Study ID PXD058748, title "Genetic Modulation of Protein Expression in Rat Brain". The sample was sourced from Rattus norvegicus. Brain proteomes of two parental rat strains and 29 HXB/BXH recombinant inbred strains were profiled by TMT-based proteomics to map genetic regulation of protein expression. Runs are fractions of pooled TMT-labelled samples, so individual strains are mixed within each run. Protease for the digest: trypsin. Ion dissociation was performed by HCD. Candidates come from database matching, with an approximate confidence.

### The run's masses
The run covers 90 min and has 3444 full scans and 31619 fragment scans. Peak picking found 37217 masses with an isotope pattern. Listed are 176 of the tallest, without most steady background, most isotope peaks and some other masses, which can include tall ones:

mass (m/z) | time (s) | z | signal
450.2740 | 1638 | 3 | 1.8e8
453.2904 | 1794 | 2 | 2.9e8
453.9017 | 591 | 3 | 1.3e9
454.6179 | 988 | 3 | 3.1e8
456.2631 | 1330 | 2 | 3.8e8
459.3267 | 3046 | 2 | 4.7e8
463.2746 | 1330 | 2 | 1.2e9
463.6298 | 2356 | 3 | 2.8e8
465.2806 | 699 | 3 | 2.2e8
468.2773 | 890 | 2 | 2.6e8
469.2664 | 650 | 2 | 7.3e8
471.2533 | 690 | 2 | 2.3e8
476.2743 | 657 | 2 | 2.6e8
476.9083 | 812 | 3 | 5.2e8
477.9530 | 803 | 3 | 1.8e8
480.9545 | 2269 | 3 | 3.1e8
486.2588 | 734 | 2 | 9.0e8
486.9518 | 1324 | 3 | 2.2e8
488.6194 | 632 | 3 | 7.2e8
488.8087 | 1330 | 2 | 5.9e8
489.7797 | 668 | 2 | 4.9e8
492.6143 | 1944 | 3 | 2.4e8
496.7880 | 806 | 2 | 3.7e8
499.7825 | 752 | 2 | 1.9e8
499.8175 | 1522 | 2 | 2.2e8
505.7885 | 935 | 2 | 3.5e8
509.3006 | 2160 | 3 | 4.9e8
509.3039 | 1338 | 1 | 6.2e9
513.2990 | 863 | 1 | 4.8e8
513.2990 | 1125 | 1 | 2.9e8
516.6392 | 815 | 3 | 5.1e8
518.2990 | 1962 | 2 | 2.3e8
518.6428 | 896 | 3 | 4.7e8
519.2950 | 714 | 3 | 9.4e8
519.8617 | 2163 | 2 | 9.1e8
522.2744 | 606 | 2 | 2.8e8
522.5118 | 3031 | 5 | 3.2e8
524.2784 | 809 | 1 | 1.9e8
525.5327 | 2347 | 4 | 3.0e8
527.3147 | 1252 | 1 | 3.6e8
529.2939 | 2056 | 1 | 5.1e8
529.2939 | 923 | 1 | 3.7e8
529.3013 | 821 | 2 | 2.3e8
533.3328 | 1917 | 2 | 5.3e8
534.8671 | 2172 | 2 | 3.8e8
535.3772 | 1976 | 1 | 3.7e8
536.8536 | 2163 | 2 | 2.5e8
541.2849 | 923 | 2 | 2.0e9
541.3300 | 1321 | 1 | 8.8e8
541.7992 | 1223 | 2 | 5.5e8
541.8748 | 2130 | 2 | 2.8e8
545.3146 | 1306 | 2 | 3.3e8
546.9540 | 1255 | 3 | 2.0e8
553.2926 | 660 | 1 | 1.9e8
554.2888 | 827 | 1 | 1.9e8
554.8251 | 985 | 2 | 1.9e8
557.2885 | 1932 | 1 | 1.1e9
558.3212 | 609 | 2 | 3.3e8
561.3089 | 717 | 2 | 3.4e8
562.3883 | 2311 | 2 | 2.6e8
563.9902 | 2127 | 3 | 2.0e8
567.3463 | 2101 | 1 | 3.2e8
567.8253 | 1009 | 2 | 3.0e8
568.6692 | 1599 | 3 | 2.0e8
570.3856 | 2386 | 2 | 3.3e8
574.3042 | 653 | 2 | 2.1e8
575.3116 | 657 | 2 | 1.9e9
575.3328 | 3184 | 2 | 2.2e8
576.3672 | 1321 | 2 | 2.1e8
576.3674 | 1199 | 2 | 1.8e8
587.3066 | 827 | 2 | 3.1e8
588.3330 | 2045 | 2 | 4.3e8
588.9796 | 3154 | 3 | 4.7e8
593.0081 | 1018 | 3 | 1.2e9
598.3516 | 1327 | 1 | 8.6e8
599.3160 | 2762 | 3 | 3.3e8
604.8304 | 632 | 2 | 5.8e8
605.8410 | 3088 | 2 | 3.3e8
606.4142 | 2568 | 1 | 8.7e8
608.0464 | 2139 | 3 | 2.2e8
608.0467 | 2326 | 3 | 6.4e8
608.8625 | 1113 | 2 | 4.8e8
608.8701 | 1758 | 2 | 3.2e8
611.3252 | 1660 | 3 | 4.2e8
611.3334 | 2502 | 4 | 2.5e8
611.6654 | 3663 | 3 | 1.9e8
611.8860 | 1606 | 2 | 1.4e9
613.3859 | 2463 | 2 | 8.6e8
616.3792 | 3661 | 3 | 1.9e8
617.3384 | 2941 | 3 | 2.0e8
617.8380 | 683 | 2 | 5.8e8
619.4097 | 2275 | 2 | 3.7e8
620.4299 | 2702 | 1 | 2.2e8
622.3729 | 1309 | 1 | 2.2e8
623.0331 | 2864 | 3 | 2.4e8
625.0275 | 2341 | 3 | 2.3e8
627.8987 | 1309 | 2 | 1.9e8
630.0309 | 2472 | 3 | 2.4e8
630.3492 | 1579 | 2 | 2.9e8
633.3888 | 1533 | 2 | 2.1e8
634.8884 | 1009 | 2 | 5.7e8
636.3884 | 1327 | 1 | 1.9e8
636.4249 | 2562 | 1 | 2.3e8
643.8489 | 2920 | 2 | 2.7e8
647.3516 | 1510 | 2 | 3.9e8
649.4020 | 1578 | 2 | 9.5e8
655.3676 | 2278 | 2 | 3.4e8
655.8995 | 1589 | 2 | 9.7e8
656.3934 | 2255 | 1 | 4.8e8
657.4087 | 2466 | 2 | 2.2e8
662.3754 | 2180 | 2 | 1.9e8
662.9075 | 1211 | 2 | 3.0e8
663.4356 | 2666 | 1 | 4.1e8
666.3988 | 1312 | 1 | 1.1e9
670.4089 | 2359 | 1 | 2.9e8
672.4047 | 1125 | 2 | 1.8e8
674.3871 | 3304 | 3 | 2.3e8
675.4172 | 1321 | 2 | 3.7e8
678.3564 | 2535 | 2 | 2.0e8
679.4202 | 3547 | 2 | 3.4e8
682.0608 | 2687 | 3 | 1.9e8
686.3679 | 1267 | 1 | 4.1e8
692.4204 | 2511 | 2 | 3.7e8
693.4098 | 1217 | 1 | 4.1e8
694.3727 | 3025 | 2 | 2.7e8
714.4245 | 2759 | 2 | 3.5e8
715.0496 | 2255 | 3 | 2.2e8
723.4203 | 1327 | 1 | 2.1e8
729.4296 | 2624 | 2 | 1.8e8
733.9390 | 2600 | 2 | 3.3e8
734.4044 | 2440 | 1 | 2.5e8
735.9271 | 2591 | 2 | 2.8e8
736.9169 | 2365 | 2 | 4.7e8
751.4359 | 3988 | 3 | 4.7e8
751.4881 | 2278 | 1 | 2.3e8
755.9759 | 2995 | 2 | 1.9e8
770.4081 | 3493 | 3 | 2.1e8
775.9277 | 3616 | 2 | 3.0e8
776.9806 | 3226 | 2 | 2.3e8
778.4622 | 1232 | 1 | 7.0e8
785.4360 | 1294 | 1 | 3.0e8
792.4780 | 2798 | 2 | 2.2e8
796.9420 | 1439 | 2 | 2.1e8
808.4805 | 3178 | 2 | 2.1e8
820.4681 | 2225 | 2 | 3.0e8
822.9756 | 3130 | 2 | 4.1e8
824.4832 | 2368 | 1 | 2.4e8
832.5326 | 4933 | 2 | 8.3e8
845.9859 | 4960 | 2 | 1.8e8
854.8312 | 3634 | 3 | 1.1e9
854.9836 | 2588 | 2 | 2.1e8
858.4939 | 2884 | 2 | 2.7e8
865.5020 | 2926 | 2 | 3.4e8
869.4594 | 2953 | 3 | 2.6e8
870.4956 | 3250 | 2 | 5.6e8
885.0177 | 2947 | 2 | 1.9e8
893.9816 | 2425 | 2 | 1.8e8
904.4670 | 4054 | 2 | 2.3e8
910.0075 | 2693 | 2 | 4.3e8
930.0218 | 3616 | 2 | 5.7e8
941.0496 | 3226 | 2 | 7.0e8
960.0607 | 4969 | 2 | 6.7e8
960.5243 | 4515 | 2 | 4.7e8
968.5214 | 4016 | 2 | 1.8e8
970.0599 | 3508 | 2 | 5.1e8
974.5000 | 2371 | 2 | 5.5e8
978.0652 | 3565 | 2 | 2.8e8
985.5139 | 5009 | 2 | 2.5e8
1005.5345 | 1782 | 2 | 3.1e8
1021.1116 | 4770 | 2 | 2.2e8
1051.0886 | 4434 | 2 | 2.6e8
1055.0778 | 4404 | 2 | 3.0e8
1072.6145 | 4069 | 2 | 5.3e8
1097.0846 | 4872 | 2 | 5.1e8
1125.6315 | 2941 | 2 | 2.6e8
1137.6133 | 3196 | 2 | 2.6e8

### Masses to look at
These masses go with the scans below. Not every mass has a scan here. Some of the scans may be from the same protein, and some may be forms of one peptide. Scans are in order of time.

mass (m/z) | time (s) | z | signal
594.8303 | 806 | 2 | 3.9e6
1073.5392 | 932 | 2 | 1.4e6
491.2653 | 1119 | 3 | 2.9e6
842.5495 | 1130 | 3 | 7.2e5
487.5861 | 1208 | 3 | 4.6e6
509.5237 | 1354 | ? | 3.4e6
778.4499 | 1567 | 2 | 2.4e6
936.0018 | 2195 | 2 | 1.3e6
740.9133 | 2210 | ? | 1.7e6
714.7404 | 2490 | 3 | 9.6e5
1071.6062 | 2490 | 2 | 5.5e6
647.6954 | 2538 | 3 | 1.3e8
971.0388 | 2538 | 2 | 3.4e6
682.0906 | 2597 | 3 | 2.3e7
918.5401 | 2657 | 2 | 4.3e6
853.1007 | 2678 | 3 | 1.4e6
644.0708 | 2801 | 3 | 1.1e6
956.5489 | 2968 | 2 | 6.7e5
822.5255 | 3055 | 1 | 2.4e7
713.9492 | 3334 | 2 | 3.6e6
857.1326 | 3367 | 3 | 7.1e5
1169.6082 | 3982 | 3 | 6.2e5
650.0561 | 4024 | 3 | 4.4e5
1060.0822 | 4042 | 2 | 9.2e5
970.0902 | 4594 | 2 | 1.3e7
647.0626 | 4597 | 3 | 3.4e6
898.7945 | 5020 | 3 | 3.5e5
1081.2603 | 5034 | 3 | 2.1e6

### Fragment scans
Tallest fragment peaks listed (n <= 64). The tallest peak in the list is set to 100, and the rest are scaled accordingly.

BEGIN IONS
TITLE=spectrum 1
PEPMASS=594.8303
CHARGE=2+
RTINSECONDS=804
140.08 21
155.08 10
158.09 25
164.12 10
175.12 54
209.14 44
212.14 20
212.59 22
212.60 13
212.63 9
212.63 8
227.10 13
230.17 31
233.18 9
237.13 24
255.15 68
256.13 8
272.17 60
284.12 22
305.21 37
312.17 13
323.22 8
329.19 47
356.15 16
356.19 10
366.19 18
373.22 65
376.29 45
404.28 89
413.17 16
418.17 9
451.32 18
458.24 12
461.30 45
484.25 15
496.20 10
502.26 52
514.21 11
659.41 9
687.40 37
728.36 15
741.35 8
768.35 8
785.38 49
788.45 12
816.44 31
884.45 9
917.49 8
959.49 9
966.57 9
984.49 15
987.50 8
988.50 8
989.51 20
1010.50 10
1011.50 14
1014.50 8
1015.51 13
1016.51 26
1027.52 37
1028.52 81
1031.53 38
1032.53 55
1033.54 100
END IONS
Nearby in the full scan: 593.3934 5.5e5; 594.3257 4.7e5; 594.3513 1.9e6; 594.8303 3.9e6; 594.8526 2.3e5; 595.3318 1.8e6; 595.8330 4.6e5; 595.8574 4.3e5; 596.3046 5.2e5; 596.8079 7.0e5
Candidate: [+304.2071]-VGPEETPR
Est. probability: 99%
Marked peaks: int GP 155.08 | y1-NH3 158.09 | y1 175.12 | int PE 227.10 | y2-NH3 255.15 | y2 272.17 | int GPE 284.12 | cleaved tag 305.21 | int PEE 356.15 | y3-NH3 356.19 | y3 373.22 | a1 376.29 | b1 404.28 | int GPEE 413.17 | b2 461.30 | y4-H2O 484.25 | y4 502.26 | a4 659.41 | b4 687.40 | y6 728.36 | y7-NH3 768.35 | y7 785.38 | a5 788.45 | b5 816.44 | b6 917.49

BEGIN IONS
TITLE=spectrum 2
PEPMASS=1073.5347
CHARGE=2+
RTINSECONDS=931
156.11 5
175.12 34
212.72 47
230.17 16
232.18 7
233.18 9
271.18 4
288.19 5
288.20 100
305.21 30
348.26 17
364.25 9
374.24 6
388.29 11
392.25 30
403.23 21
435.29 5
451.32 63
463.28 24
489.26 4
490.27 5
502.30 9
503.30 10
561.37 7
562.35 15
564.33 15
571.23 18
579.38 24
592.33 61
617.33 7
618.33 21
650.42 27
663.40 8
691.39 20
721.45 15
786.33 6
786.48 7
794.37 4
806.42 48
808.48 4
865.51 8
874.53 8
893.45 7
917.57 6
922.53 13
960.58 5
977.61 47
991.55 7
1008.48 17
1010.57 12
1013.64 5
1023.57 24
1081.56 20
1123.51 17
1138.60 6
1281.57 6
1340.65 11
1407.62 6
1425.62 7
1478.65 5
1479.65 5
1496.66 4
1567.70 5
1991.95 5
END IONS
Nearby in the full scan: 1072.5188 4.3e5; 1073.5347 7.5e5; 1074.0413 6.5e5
Candidate: [+304.2071]-SAEVDSDDTGGSAAQK[+304.2071]
Est. probability: 90%
Marked peaks: cleaved tag 305.21 | a1 364.25 | b1 392.25 | a2 435.29 | y1 451.32 | b2 463.28 | y2-H2O 561.37 | y2-NH3 562.35 | a3 564.33 | y2 579.38 | b3 592.33 | y3 650.42 | a4 663.40 | b4 691.39 | y4 721.45 | b5 806.42 | y5 808.48 | y6 865.51 | b6 893.45 | y7 922.53 | b7 1008.48 | y8 1023.57 | b8 1123.51 | y9 1138.60 | b10 1281.57 | y11 1340.65 | b12-H2O 1407.62 | b12 1425.62 | b13-H2O 1478.65 | b13-H2O 13C 1479.65 | b13 1496.66 | b14 1567.70

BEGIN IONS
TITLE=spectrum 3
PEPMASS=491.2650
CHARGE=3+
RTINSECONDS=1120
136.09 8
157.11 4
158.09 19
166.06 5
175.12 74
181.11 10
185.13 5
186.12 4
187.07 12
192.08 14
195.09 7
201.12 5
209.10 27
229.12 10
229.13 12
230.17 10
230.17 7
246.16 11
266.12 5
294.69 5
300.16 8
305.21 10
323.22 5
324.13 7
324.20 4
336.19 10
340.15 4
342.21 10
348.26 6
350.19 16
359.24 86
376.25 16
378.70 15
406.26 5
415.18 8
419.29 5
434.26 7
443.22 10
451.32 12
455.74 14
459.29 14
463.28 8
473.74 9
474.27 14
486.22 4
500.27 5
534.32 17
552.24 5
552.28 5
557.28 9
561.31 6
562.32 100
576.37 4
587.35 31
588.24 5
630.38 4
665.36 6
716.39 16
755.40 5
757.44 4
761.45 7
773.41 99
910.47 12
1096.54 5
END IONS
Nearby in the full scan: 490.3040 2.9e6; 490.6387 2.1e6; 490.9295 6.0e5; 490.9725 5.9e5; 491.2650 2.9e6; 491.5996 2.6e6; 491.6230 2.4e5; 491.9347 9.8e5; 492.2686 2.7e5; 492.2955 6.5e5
Candidate: [+304.2071]-ADAHGELDLAR
Est. probability: 99%
Marked peaks: y1-H2O 157.11 | y1-NH3 158.09 | y1 175.12 | int AH-CO 181.11 | int LA 185.13 | int DA 187.07 | int HG 195.09 | int LD-CO 201.12 | int AH 209.10 | int LD 229.12 | y2-NH3 229.13 | y2 246.16 | int AHG 266.12 | int GEL 300.16 | cleaved tag 305.21 | int DAH 324.13 | y3-NH3 342.21 | a1 348.26 | b4(2+) 350.19 | y3 359.24 | b1 376.25 | b5(2+) 378.70 | int GELD 415.18 | b6(2+) 443.22 | y8(2+) 455.74 | a2 463.28 | y4 474.27 | a3 534.32 | b8(2+) 557.28 | b3 562.32 | y5 587.35 | y6 716.39 | y7-H2O 755.40 | y7 773.41 | y8 910.47 | y10 1096.54

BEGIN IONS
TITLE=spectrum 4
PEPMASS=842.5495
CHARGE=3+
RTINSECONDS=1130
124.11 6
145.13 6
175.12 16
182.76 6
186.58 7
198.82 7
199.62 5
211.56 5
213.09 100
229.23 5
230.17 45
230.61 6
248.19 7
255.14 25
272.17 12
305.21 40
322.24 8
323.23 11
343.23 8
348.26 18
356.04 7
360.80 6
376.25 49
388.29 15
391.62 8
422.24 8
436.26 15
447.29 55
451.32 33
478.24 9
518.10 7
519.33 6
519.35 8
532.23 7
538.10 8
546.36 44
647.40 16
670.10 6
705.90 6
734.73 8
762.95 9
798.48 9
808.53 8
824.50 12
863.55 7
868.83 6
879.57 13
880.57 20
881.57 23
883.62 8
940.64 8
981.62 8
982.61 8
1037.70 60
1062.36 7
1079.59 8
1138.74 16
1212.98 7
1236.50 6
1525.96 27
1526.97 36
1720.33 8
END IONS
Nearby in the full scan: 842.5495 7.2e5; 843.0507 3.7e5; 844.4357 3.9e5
Candidate: [+304.2071]-AVAPAK[+304.2071]AVATPGK[+304.2071]K[+304.2071]
Est. probability: 90%
Marked peaks: cleaved tag 305.21 | a1 348.26 | b1 376.25 | y1 451.32 | y4(2+) 519.35 | b3 546.36 | y2 883.62 | y3 940.64 | y4 1037.70 | y5 1138.74

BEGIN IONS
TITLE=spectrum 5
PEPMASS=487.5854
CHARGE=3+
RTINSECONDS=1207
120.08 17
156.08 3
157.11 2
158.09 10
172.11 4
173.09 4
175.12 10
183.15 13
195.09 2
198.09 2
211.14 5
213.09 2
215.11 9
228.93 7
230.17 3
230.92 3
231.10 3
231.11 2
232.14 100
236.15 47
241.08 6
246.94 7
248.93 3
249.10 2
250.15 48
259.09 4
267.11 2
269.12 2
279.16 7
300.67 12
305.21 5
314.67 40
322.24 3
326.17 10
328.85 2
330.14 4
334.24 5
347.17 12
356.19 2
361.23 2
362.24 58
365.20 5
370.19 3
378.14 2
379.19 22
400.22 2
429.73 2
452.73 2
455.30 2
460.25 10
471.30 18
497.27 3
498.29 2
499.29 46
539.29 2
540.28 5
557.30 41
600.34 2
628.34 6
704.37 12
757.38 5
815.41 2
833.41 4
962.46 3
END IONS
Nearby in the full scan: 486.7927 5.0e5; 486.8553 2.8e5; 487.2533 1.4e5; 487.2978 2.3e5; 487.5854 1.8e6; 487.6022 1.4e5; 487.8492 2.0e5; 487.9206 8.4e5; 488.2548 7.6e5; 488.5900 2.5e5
Candidate: [+304.2071]-GHEEFPLDGR
Est. probability: 99%
Marked peaks: immonium F 120.08 | y1-H2O 157.11 | y1-NH3 158.09 | y1 175.12 | int PL-CO 183.15 | int PL 211.14 | y2-NH3 215.11 | int EE-CO 231.10 | y2 232.14 | int EE-H2O 241.08 | int HE-H2O 249.10 | b2(2+) 250.15 | int EE 259.09 | int HE 267.11 | y5(2+) 279.16 | cleaved tag 305.21 | b3(2+) 314.67 | int PLD 326.17 | y3-NH3 330.14 | a1 334.24 | y3 347.17 | b1 362.24 | b4-H2O(2+) 370.19 | b4(2+) 379.19 | b5(2+) 452.73 | y4 460.25 | a2 471.30 | b2 499.29 | y5-H2O 539.29 | y5-NH3 540.28 | y5 557.30 | a3 600.34 | b3 628.34 | y6 704.37 | b4 757.38 | y7-H2O 815.41 | y7 833.41 | y8 962.46

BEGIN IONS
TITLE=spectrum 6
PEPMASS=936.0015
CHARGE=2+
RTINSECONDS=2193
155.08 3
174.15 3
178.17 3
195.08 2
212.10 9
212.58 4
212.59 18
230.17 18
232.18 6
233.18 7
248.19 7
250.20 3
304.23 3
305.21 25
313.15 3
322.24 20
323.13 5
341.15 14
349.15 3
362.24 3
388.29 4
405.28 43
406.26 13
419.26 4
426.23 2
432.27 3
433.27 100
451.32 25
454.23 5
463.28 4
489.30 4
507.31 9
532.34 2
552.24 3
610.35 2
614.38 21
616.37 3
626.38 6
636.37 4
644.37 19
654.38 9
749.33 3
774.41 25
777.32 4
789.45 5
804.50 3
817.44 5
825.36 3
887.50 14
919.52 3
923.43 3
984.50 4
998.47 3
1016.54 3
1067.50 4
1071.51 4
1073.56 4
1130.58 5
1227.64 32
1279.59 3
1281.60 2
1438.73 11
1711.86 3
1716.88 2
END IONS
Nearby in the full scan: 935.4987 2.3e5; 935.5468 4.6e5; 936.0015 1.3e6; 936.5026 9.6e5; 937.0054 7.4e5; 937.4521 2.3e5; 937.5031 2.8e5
Candidate: [+304.2071]-QPNPGGELC[+57.0215]YK[+304.2071]
Est. probability: 99%
Marked peaks: int PG 155.08 | int PN 212.10 | cleaved tag 305.21 | int PGGE 341.15 | a1 405.28 | b1 433.27 | y1 451.32 | int PGGEL 454.23 | int PNPGGE 552.24 | y2 614.38 | a3 616.37 | b3 644.37 | y3 774.41 | y4 887.50 | b7 984.50 | y5 1016.54 | y6 1073.56 | y7 1130.58 | y8 1227.64 | y10 1438.73

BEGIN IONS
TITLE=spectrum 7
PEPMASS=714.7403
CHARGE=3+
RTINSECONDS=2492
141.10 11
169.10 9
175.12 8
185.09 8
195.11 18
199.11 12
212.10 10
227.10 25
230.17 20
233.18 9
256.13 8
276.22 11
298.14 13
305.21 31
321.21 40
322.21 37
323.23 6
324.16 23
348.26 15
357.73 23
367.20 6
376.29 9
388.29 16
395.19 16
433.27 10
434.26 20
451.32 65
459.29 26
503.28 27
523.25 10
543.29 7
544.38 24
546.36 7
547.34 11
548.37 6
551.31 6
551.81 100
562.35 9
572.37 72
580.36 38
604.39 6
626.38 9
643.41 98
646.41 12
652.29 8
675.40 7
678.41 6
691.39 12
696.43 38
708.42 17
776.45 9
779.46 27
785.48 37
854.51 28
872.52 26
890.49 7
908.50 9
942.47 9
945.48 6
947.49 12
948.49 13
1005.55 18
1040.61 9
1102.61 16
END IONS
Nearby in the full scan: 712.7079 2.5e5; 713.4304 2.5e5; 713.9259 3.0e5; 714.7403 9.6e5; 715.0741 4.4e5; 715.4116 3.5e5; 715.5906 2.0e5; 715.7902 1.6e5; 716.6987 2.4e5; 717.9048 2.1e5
Candidate: [+304.2071]-PGLAAASPAPPEAQEK[+304.2071]
Est. probability: 99%
Marked peaks: int PA-CO 141.10 | int PA 169.10 | int SP 185.09 | int PP 195.11 | int PE-CO 199.11 | int PE 227.10 | int ASP 256.13 | int PEA 298.14 | cleaved tag 305.21 | int PPE 324.16 | int APPE 395.19 | y1 451.32 | b2 459.29 | y6(2+) 503.28 | int PPEAQ 523.25 | y7-NH3(2+) 543.29 | a3 544.38 | y7(2+) 551.81 | y2-H2O 562.35 | b3 572.37 | y2 580.36 | b4 643.41 | int PPEAQE 652.29 | y3-NH3 691.39 | y3 708.42 | y4 779.46 | b6 785.48 | b7-H2O 854.51 | b7 872.52 | y5-H2O 890.49 | y5 908.50 | y6 1005.55 | b9 1040.61 | y7 1102.61

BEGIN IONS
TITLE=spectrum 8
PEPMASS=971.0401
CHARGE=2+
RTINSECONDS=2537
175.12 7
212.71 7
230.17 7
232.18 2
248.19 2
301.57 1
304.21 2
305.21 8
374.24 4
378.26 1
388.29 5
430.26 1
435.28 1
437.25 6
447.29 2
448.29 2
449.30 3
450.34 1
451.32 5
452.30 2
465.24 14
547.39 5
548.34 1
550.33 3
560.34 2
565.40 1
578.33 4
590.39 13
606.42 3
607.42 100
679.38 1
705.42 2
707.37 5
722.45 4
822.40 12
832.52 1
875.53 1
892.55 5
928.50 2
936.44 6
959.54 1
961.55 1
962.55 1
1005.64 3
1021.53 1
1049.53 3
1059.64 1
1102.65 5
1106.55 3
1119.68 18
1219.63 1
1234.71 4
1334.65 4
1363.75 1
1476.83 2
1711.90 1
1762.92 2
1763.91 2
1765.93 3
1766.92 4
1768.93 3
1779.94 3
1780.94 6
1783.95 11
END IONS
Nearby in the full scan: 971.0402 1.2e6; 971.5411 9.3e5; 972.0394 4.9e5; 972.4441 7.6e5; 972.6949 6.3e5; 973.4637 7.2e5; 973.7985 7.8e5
Candidate: [+304.2071]-C[+57.0215]LEDNLGIDK[+304.2071]R
Est. probability: 99%
Marked peaks: y1 175.12 | cleaved tag 305.21 | a1 437.25 | b1 465.24 | int DK[+304.2071] 548.34 | a2 550.33 | y7(2+) 560.34 | b2 578.33 | y2-NH3 590.39 | y2 607.42 | a3 679.38 | y3-NH3 705.42 | b3 707.37 | y3 722.45 | b4 822.40 | y5-NH3 875.53 | y5 892.55 | b5 936.44 | y6 1005.64 | a6 1021.53 | b6 1049.53 | y7-NH3 1102.65 | b7 1106.55 | y7 1119.68 | b8 1219.63 | y8 1234.71 | b9 1334.65 | y9 1363.75 | y10 1476.83

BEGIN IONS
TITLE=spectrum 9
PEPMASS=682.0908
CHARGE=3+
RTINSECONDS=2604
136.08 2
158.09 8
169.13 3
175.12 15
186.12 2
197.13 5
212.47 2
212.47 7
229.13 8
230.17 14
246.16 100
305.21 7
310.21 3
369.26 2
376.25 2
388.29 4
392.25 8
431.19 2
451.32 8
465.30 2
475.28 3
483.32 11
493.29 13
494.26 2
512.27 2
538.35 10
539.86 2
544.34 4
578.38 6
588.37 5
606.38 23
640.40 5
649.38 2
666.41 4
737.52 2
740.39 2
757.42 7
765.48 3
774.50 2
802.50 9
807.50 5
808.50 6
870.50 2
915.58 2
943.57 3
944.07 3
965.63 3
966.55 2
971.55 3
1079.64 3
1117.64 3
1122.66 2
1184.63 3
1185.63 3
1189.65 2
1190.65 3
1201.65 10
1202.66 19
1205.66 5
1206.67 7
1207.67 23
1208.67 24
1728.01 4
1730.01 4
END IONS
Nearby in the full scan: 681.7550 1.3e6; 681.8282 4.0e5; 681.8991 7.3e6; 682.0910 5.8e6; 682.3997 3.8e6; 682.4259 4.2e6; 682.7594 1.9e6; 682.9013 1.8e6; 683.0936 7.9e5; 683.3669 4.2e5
Candidate: [+304.2071]-K[+304.2071]LDLSNVQSK[+304.2071]
Est. probability: 90%
Marked peaks: cleaved tag 305.21 | b1(2+) 369.26 | y1 451.32 | b3(2+) 483.32 | y2 538.35 | b4(2+) 539.86 | b6(2+) 640.40 | y3-NH3 649.38 | y3 666.41 | b1 737.52 | y4 765.48 | b3 965.63 | y6 966.55 | y7 1079.64

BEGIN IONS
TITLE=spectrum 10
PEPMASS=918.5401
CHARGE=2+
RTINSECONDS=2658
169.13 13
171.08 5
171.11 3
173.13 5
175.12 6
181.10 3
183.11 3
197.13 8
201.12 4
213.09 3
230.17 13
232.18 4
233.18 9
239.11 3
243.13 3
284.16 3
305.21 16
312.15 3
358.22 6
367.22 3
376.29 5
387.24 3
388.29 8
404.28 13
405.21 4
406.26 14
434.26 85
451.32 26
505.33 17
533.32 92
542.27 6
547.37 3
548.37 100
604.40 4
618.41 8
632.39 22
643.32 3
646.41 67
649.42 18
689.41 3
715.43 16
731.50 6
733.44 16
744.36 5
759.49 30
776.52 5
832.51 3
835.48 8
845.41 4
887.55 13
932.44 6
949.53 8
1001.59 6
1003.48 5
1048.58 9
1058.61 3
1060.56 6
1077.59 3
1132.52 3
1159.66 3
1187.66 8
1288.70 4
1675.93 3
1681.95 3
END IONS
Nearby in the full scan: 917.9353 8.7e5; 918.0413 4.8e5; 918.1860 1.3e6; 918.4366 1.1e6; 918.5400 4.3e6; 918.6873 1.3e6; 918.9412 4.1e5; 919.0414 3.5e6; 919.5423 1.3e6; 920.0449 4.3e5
Candidate: [+304.2071]-EVLLQNGETPK[+304.2071]
Est. probability: 99%
Marked peaks: cleaved tag 305.21 | a1 406.26 | b1 434.26 | y1 451.32 | a2 505.33 | b2 533.32 | y2 548.37 | a3 618.41 | y3-NH3 632.39 | b3 646.41 | y3 649.42 | a4 731.50 | b4 759.49 | y5 835.48 | b5 887.55 | y6 949.53 | b6 1001.59 | b7 1058.61 | y7-NH3 1060.56 | y7 1077.59 | a8 1159.66 | b8 1187.66 | b9 1288.70

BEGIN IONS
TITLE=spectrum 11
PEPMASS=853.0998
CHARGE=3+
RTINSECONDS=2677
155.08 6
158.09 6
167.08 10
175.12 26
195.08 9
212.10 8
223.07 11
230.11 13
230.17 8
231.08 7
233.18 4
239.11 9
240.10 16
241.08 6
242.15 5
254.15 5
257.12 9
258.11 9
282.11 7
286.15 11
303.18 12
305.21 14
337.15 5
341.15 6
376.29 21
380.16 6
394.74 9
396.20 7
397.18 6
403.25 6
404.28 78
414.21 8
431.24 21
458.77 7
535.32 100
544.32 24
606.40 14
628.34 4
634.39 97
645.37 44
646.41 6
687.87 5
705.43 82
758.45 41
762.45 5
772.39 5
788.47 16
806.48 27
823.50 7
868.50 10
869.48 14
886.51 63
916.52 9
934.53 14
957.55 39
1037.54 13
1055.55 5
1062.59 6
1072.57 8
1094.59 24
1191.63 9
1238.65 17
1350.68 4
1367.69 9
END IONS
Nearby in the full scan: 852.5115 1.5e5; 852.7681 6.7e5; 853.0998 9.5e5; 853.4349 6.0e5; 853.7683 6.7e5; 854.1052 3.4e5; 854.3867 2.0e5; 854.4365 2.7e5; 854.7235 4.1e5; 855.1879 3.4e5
Candidate: [+304.2071]-VMVATQQEM[+15.9949]M[+15.9949]DAQLTLQQR
Est. probability: 99%
Marked peaks: y1-NH3 158.09 | y1 175.12 | int TQ-H2O 212.10 | int TQ 230.11 | int QE-H2O 240.10 | int QL 242.15 | int QQ 257.12 | int QE 258.11 | y2-NH3 286.15 | y2 303.18 | cleaved tag 305.21 | a1 376.29 | b1 404.28 | y3-NH3 414.21 | y3 431.24 | b2 535.32 | y4 544.32 | a3 606.40 | y5-NH3 628.34 | b3 634.39 | y5 645.37 | b4 705.43 | y6 758.45 | b5-H2O 788.47 | b5 806.48 | y7-H2O 868.50 | y7-NH3 869.48 | y7 886.51 | b6-H2O 916.52 | b6 934.53 | y8 957.55 | y9-NH3 1055.55 | b7 1062.59 | y9 1072.57 | b8 1191.63

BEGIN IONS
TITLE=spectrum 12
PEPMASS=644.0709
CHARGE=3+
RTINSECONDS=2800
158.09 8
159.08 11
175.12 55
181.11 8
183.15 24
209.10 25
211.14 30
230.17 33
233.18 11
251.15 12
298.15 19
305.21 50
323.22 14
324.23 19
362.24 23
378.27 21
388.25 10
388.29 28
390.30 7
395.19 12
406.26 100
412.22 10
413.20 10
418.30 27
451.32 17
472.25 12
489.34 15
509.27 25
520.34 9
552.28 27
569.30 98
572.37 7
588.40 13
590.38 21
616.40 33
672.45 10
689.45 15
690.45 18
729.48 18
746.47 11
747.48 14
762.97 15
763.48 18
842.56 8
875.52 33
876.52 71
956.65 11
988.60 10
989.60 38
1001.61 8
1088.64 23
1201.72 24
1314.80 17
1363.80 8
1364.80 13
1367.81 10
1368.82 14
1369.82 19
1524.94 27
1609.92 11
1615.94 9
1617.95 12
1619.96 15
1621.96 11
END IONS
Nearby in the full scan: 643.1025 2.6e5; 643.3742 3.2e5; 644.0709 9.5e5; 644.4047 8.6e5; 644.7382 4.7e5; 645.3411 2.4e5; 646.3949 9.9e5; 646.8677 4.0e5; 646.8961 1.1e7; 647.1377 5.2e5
Candidate: [+304.2071]-TPIILSK[+304.2071]PPAER
Est. probability: 99%
Marked peaks: y1-NH3 158.09 | y1 175.12 | cleaved tag 305.21 | int PII 324.23 | a1 378.27 | int PPAE 395.19 | b1 406.26 | y4 472.25 | y5-NH3 552.28 | y5 569.30 | a3 588.40 | b3 616.40 | b7-H2O(2+) 672.45 | b4 729.48 | y11(2+) 762.97 | y11(2+) 13C 763.48 | b5 842.56 | int PIILSK[+304.2071] 956.65 | y6 1001.61 | y7 1088.64 | y8 1201.72 | y9 1314.80 | y11 1524.94

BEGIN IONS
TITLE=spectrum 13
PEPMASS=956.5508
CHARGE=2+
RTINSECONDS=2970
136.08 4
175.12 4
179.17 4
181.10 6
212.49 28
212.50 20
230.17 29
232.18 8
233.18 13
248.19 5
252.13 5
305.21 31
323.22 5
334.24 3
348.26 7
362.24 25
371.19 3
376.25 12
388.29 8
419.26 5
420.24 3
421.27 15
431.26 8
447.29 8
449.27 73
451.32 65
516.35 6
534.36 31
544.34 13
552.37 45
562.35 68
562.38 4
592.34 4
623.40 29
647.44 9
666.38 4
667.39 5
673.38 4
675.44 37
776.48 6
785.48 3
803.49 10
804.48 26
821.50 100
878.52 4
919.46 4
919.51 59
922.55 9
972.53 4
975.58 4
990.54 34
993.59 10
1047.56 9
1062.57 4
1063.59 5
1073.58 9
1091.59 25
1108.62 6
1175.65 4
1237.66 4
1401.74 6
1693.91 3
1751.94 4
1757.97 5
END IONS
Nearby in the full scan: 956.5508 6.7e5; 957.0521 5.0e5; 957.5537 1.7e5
Candidate: [+304.2071]-GSILEDATPTATK[+304.2071]
Est. probability: 99%
Marked peaks: cleaved tag 305.21 | a1 334.24 | b1 362.24 | int ATPT 371.19 | a2 421.27 | b2-H2O 431.26 | b2 449.27 | y1 451.32 | a3 534.36 | b3-H2O 544.34 | y2 552.37 | b3 562.35 | y3 623.40 | a4 647.44 | b4 675.44 | a5 776.48 | y5-H2O 803.49 | b5 804.48 | y5 821.50 | b6 919.51 | y6 922.55 | b7-H2O 972.53 | y7-H2O 975.58 | b7 990.54 | y7 993.59 | a8 1063.59 | b8-H2O 1073.58 | b8 1091.59 | y8 1108.62 | y9 1237.66

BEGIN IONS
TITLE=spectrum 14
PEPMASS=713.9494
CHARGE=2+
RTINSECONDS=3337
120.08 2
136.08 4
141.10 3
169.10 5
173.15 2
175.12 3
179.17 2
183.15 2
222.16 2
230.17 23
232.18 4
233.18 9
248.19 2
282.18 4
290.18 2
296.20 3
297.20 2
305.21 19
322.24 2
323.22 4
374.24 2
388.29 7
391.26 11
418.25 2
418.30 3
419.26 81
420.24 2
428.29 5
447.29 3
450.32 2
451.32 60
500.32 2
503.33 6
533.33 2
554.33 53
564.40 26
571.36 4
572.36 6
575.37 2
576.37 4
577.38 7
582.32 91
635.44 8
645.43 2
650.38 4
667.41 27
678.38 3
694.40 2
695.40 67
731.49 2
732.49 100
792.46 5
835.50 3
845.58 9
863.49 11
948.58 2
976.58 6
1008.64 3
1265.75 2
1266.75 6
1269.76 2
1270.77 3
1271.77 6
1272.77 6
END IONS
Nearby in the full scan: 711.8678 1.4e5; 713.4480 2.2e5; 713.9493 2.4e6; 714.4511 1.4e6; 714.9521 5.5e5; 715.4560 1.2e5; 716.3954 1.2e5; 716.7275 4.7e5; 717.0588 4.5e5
Candidate: [+304.2071]-NYLPALK[+304.2071]
Est. probability: 95%
Marked peaks: immonium Y 136.08 | int PA-CO 141.10 | int PA 169.10 | int LPA 282.18 | cleaved tag 305.21 | a1 391.26 | b1 419.26 | y1 451.32 | a2 554.33 | y2 564.40 | b2 582.32 | y3 635.44 | a3 667.41 | b3-NH3 678.38 | b3 695.40 | y4 732.49 | b4 792.46 | a5 835.50 | y5 845.58 | b5 863.49 | a6 948.58 | b6 976.58 | y6 1008.64

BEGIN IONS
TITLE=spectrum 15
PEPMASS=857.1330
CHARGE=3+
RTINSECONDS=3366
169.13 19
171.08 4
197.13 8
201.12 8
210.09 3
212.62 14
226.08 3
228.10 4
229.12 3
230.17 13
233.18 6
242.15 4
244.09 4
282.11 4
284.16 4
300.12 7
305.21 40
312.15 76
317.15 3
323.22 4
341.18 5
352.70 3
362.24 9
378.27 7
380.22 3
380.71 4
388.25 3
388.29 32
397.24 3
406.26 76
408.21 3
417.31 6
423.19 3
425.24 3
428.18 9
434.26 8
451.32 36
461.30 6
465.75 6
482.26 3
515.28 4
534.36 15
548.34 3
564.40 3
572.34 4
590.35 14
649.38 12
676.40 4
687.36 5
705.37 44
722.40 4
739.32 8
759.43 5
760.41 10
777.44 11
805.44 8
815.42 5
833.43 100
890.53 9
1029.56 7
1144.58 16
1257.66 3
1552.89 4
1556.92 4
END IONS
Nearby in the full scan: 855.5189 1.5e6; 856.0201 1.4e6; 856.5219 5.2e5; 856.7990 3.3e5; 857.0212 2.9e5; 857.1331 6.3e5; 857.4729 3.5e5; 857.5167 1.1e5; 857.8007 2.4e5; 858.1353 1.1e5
Candidate: [+304.2071]-TPSDQPVDIGTSLIQDM[+15.9949]K[+304.2071]
Est. probability: 90%
Marked peaks: int PV-CO 169.13 | int PV 197.13 | int SL 201.12 | int DI 229.12 | int IQ 242.15 | int DQ 244.09 | int PSD-H2O 282.11 | int PSD 300.12 | cleaved tag 305.21 | int PVD 312.15 | a1 378.27 | b1 406.26 | int PVDI 425.24 | int PSDQ 428.18 | y1 451.32 | int PVDIG 482.26 | y2-CH4SO 534.36 | b3-H2O 572.34 | b3 590.35 | y3-CH4SO 649.38 | b4-H2O 687.36 | b4 705.37 | y4-CH4SO 777.44 | a5 805.44 | b5-H2O 815.42 | b5 833.43 | y5-CH4SO 890.53 | b7 1029.56 | b8 1144.58 | b9 1257.66

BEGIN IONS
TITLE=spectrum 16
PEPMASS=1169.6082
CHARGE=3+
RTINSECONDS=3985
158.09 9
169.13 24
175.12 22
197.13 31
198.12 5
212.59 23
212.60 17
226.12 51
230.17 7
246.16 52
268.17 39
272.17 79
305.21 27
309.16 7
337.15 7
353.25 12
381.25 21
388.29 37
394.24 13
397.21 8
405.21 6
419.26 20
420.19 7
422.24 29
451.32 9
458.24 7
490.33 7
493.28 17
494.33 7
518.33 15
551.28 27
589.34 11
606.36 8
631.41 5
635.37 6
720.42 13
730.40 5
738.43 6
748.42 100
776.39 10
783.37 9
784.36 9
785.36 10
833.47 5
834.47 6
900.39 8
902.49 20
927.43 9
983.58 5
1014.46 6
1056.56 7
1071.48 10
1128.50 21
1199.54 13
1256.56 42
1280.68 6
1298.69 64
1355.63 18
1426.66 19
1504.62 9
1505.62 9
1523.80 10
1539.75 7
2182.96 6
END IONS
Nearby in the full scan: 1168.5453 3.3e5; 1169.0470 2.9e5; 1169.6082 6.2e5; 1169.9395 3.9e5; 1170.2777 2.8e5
Candidate: [+42.0106]-ASDK[+304.2071]PGPGLEPQPVALLAVGAGGSGSGGGAM[+15.9949]GEPR
Est. probability: 60%
Marked peaks: y1-NH3 158.09 | y1 175.12 | int PGL 268.17 | y2 272.17 | cleaved tag 305.21 | int PGPG 309.16 | int PVAL 381.25 | int PGLE 397.21 | int PQPV 422.24 | y4 458.24 | int PQPVA 493.28 | int PVALL 494.33 | int PGPGLE 551.28 | int PQPVAL 606.36 | int SDK[+304.2071] 635.37 | a4 720.42 | b4-H2O 730.40 | b4 748.42 | y9-CH4SO 783.37 | b6 902.49 | y11-CH4SO 927.43 | y12-CH4SO 1014.46 | b8 1056.56 | y13-CH4SO 1071.48 | y14-CH4SO 1128.50 | y15-CH4SO 1199.54 | y16-CH4SO 1256.56 | b10-H2O 1280.68 | b10 1298.69 | y17-CH4SO 1355.63 | y18-CH4SO 1426.66 | b12 1523.80 | y19-CH4SO 1539.75

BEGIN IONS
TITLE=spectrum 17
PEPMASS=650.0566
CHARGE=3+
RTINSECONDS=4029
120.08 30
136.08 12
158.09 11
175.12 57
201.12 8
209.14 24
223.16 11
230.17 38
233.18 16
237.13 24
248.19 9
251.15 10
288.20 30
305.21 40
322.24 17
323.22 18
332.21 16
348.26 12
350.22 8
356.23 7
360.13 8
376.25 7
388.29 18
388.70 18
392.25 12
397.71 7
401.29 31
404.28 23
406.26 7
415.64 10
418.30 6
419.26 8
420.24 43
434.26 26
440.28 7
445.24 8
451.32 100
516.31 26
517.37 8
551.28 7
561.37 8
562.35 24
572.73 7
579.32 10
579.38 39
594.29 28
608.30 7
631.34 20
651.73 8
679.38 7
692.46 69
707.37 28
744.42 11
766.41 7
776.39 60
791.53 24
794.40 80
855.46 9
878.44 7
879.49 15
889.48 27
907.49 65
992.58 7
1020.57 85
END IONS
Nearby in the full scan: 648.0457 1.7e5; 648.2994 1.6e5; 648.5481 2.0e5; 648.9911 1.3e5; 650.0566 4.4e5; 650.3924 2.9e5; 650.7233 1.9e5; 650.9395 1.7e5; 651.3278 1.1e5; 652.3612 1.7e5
Candidate: [+304.2071]-EC[+57.0215]LSILHVIQK[+304.2071]
Est. probability: 99%
Marked peaks: int LS 201.12 | int HV-CO 209.14 | int LH-CO 223.16 | int HV 237.13 | int LH 251.15 | cleaved tag 305.21 | int LHV 350.22 | a1 406.26 | b1 434.26 | y1 451.32 | y2-H2O 561.37 | y2-NH3 562.35 | b7(2+) 579.32 | y2 579.38 | b2 594.29 | a3 679.38 | y3 692.46 | b3 707.37 | a4 766.41 | b4-H2O 776.39 | y4 791.53 | b4 794.40 | a5 879.49 | b5-H2O 889.48 | b5 907.49 | a6 992.58 | b6 1020.57

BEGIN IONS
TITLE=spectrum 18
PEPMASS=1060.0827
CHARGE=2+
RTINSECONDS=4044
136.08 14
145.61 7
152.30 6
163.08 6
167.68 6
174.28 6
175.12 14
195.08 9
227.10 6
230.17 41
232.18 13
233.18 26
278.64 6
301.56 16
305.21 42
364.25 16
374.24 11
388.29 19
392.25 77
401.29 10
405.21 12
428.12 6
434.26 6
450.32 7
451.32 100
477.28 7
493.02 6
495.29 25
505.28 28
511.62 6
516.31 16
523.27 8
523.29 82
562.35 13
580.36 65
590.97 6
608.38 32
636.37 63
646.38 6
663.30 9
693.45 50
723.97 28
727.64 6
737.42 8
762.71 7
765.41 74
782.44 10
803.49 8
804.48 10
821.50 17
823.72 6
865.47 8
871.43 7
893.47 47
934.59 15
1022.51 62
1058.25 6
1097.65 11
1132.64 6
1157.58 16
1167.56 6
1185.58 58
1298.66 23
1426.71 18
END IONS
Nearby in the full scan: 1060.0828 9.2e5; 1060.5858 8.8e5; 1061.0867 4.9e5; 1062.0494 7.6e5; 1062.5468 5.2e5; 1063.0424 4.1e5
Candidate: [+304.2071]-SMIEQEYLQIEK[+304.2071]
Est. probability: 99%
Marked peaks: immonium Y 136.08 | cleaved tag 305.21 | a1 364.25 | b1 392.25 | int YLQ 405.21 | y1 451.32 | a2 495.29 | b2-H2O 505.28 | b2 523.29 | y2-H2O 562.35 | y2 580.36 | a3 608.38 | b3 636.37 | y3 693.45 | a4 737.42 | b4 765.41 | y4-H2O 803.49 | y4-NH3 804.48 | y4 821.50 | a5 865.47 | b5 893.47 | y5 934.59 | b6 1022.51 | y6 1097.65 | a7 1157.58 | b7-H2O 1167.56 | b7 1185.58 | b8 1298.66 | b9 1426.71

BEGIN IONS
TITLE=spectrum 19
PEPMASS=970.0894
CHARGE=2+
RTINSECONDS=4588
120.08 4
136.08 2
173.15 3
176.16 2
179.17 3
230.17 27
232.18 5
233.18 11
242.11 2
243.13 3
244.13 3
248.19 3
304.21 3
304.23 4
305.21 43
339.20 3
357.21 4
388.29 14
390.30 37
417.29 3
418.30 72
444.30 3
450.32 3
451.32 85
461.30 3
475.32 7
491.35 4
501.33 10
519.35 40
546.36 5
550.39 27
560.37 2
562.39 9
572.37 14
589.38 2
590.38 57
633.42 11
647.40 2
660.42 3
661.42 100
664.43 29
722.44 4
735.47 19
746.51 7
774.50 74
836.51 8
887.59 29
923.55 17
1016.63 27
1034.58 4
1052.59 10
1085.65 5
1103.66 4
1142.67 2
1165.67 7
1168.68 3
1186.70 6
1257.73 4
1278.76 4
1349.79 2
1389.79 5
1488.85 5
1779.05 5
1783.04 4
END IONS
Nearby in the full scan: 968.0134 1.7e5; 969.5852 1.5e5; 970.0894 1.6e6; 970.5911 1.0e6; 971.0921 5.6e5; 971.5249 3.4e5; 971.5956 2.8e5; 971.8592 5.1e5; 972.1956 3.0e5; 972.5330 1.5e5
Candidate: [+304.2071]-LTAALLESTANVK[+304.2071]
Est. probability: 99%
Marked peaks: int LE 243.13 | int TAA 244.13 | cleaved tag 305.21 | int TAAL 357.21 | a1 390.30 | b1 418.30 | y1 451.32 | a2 491.35 | b2-H2O 501.33 | b2 519.35 | y2 550.39 | a3 562.39 | b3-H2O 572.37 | b3 590.38 | a4 633.42 | y3-NH3 647.40 | b4 661.42 | y3 664.43 | y4 735.47 | a5 746.51 | b5 774.50 | y5 836.51 | b6 887.59 | y6 923.55 | b7 1016.63 | y7-H2O 1034.58 | y7 1052.59 | b8-H2O 1085.65 | b8 1103.66 | y8 1165.67 | b9-H2O 1186.70 | b10-H2O 1257.73 | y9 1278.76 | y10 1349.79 | b11 1389.79 | b12 1488.85

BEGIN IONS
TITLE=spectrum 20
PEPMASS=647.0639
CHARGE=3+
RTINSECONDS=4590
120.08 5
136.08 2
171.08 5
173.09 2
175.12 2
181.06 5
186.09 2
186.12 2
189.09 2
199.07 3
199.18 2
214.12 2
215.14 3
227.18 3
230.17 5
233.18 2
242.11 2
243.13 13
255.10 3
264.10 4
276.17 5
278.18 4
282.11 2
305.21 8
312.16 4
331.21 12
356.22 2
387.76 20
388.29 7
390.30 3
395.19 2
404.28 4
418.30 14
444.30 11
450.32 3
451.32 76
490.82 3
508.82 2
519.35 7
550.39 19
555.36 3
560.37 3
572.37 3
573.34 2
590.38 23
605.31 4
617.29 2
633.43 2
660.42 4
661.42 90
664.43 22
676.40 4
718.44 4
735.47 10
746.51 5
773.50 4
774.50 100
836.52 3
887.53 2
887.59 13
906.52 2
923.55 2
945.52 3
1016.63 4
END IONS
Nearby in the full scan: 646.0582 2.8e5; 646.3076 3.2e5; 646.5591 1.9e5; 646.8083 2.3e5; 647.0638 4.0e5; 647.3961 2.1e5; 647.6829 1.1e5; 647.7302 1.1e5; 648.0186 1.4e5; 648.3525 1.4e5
Same neutral mass as scan 19, at another charge and at about the same time. The peaks in common include that scan's b6, b7, y1, y2, y3, y4, y5 and y6.
Candidate: [+304.2071]-LTAALLESTANVK[+304.2071]
Est. probability: 99%
Marked peaks: int ST-H2O 171.08 | int TA 173.09 | int AN 186.09 | int NV-CO 186.12 | int ST 189.09 | int LL-CO 199.18 | int NV 214.12 | int LE-CO 215.14 | int LL 227.18 | int LE 243.13 | cleaved tag 305.21 | int LLE 356.22 | a1 390.30 | b1 418.30 | y1 451.32 | b2 519.35 | y2 550.39 | b3-H2O 572.37 | b3 590.38 | a4 633.43 | b4 661.42 | y3 664.43 | y4-NH3 718.44 | y4 735.47 | a5 746.51 | b5 774.50 | y5 836.52 | b6 887.59 | y6-NH3 906.52 | y6 923.55 | b7 1016.63

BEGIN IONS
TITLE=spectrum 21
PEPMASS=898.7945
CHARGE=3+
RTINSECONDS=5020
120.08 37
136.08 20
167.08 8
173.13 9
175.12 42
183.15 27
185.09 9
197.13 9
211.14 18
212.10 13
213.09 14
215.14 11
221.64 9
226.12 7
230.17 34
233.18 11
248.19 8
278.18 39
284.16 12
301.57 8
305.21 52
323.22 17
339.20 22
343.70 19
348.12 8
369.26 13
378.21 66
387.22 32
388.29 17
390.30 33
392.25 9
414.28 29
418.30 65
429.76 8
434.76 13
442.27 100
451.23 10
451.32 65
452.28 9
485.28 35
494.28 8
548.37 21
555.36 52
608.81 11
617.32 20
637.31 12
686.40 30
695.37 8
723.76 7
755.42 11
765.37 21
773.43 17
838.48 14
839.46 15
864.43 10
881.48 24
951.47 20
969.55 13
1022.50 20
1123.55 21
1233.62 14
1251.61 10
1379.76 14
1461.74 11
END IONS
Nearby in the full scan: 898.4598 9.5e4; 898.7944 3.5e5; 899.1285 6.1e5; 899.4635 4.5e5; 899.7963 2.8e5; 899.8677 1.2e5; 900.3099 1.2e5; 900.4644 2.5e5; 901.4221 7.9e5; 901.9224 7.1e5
Candidate: [+304.2071]-HLMSLTMDPLQTASVQWFER
Est. probability: 99%
Marked peaks: immonium F 120.08 | y1 175.12 | int PL-CO 183.15 | int DP-CO 185.09 | int LT-H2O 197.13 | int PL 211.14 | int DP 213.09 | int LT 215.14 | b1(2+) 221.64 | y3(2+) 226.12 | b2(2+) 278.18 | cleaved tag 305.21 | int PLQ 339.20 | b3(2+) 343.70 | int TMD 348.12 | b4-H2O(2+) 378.21 | b4(2+) 387.22 | a1 414.28 | b5-H2O(2+) 434.76 | b1 442.27 | y3 451.23 | b6-H2O(2+) 485.28 | b6(2+) 494.28 | b2 555.36 | b8(2+) 617.32 | y4 637.31 | b3 686.40 | b4-H2O 755.42 | y5 765.37 | b4 773.43 | y6 864.43 | y7 951.47 | b6-H2O 969.55 | y8 1022.50 | y9 1123.55 | b8 1233.62 | y10 1251.61 | y12 1461.74

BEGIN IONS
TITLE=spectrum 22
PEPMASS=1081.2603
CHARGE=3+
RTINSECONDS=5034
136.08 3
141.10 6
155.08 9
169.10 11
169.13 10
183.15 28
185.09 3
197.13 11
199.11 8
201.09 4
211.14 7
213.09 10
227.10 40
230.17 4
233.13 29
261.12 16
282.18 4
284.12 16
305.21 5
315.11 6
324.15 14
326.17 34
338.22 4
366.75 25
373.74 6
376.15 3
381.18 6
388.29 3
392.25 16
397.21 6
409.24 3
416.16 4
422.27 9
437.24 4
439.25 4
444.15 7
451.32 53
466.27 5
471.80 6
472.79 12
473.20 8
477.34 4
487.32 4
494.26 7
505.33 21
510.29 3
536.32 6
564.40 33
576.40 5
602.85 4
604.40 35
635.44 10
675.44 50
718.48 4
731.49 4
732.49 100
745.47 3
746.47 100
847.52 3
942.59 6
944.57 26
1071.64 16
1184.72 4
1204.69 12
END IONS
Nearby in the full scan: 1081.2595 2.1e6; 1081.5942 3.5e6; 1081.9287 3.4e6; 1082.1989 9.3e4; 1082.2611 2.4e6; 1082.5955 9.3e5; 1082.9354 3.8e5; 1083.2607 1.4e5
Candidate: [+304.2071]-SLVAAPVEIAEC[+57.0215]GPEPIPYPDPALK[+304.2071]
Est. probability: 99%
Marked peaks: immonium Y 136.08 | int AP-CO 141.10 | int GP 155.08 | int AP 169.10 | int PV-CO 169.13 | int PI-CO 183.15 | int PD-CO 185.09 | int PV 197.13 | int PE-CO 199.11 | int AE 201.09 | int PI 211.14 | int PD 213.09 | int PE 227.10 | int PY-CO 233.13 | int PY 261.12 | int PAL 282.18 | int GPE 284.12 | cleaved tag 305.21 | int C[+57.0215]GP 315.11 | int PEP 324.15 | int PVE 326.17 | y4(2+) 366.75 | int YPD 376.15 | int GPEP 381.18 | b1 392.25 | int APVE 397.21 | int PEPI 437.24 | int PVEI 439.25 | int EC[+57.0215]GP 444.15 | y1 451.32 | y6(2+) 472.79 | int PYPD 473.20 | a2 477.34 | b2-H2O 487.32 | int PDPAL 494.26 | b2 505.33 | int PVEIA 510.29 | y2 564.40 | a3 576.40 | y8(2+) 602.85 | b3 604.40 | y3 635.44 | b4 675.44 | a5 718.48 | y4 732.49 | b5 746.47 | y5 847.52 | b7 942.59 | y6 944.57 | b8 1071.64 | b9 1184.72 | y8 1204.69

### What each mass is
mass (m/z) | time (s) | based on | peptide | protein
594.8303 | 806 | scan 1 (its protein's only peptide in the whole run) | [+304.2071]-VGPEETPR | Grik5 (rests on one peptide)
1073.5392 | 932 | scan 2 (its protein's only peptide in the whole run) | [+304.2071]-SAEVDSDDTGGSAAQK[+304.2071] | Kif5b (rests on one peptide)
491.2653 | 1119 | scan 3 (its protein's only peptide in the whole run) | [+304.2071]-ADAHGELDLAR | Acot1 (rests on one peptide)
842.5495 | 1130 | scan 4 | [+304.2071]-AVAPAK[+304.2071]AVATPGK[+304.2071]K[+304.2071] | a variant or close relative of Ncl
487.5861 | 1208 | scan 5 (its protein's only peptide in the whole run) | [+304.2071]-GHEEFPLDGR | Ylpm1 (rests on one peptide)
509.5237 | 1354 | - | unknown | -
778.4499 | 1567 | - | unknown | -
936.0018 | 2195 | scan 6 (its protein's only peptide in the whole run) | [+304.2071]-QPNPGGELC[+57.0215]YK[+304.2071] | Ttll12 (rests on one peptide)
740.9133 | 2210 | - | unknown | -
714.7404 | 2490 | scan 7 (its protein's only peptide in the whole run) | [+304.2071]-PGLAAASPAPPEAQEK[+304.2071] | Cox17 (rests on one peptide)
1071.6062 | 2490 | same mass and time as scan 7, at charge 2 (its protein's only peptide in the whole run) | [+304.2071]-PGLAAASPAPPEAQEK[+304.2071] | Cox17 (rests on one peptide)
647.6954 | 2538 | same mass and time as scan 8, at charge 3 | [+304.2071]-C[+57.0215]LEDNLGIDK[+304.2071]R | Slc1a2
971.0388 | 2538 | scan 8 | [+304.2071]-C[+57.0215]LEDNLGIDK[+304.2071]R | Slc1a2
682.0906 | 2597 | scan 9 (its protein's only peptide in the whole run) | [+304.2071]-K[+304.2071]LDLSNVQSK[+304.2071] | Mapt (rests on one peptide)
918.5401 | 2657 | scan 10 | [+304.2071]-EVLLQNGETPK[+304.2071] | Chd4
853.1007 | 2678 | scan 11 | [+304.2071]-VMVATQQEM[+15.9949]M[+15.9949]DAQLTLQQR | Ndufb7
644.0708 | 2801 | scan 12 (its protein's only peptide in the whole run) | [+304.2071]-TPIILSK[+304.2071]PPAER | Smg9 (rests on one peptide)
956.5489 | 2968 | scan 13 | [+304.2071]-GSILEDATPTATK[+304.2071] | Sipa1l3
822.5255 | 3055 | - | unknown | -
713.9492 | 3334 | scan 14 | [+304.2071]-NYLPALK[+304.2071] | Vps13a
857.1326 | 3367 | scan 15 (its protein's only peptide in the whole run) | [+304.2071]-TPSDQPVDIGTSLIQDM[+15.9949]K[+304.2071] | Lztr1 (rests on one peptide)
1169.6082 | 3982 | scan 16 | [+42.0106]-ASDK[+304.2071]PGPGLEPQPVALLAVGAGGSGSGGGAM[+15.9949]GEPR (uncertain) | Nbea, if the peptide is right
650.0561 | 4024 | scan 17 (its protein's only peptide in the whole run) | [+304.2071]-EC[+57.0215]LSILHVIQK[+304.2071] | Ttc39b (rests on one peptide)
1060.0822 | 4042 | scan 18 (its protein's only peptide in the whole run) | [+304.2071]-SMIEQEYLQIEK[+304.2071] | Tdrd7 (rests on one peptide)
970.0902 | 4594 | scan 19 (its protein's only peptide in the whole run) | [+304.2071]-LTAALLESTANVK[+304.2071] | Homer1 (rests on one peptide)
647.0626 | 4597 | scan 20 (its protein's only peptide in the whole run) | [+304.2071]-LTAALLESTANVK[+304.2071] | Homer1 (rests on one peptide)
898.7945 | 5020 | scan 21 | [+304.2071]-HLMSLTMDPLQTASVQWFER | Adsl
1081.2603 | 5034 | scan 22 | [+304.2071]-SLVAAPVEIAEC[+57.0215]GPEPIPYPDPALK[+304.2071] | Nbea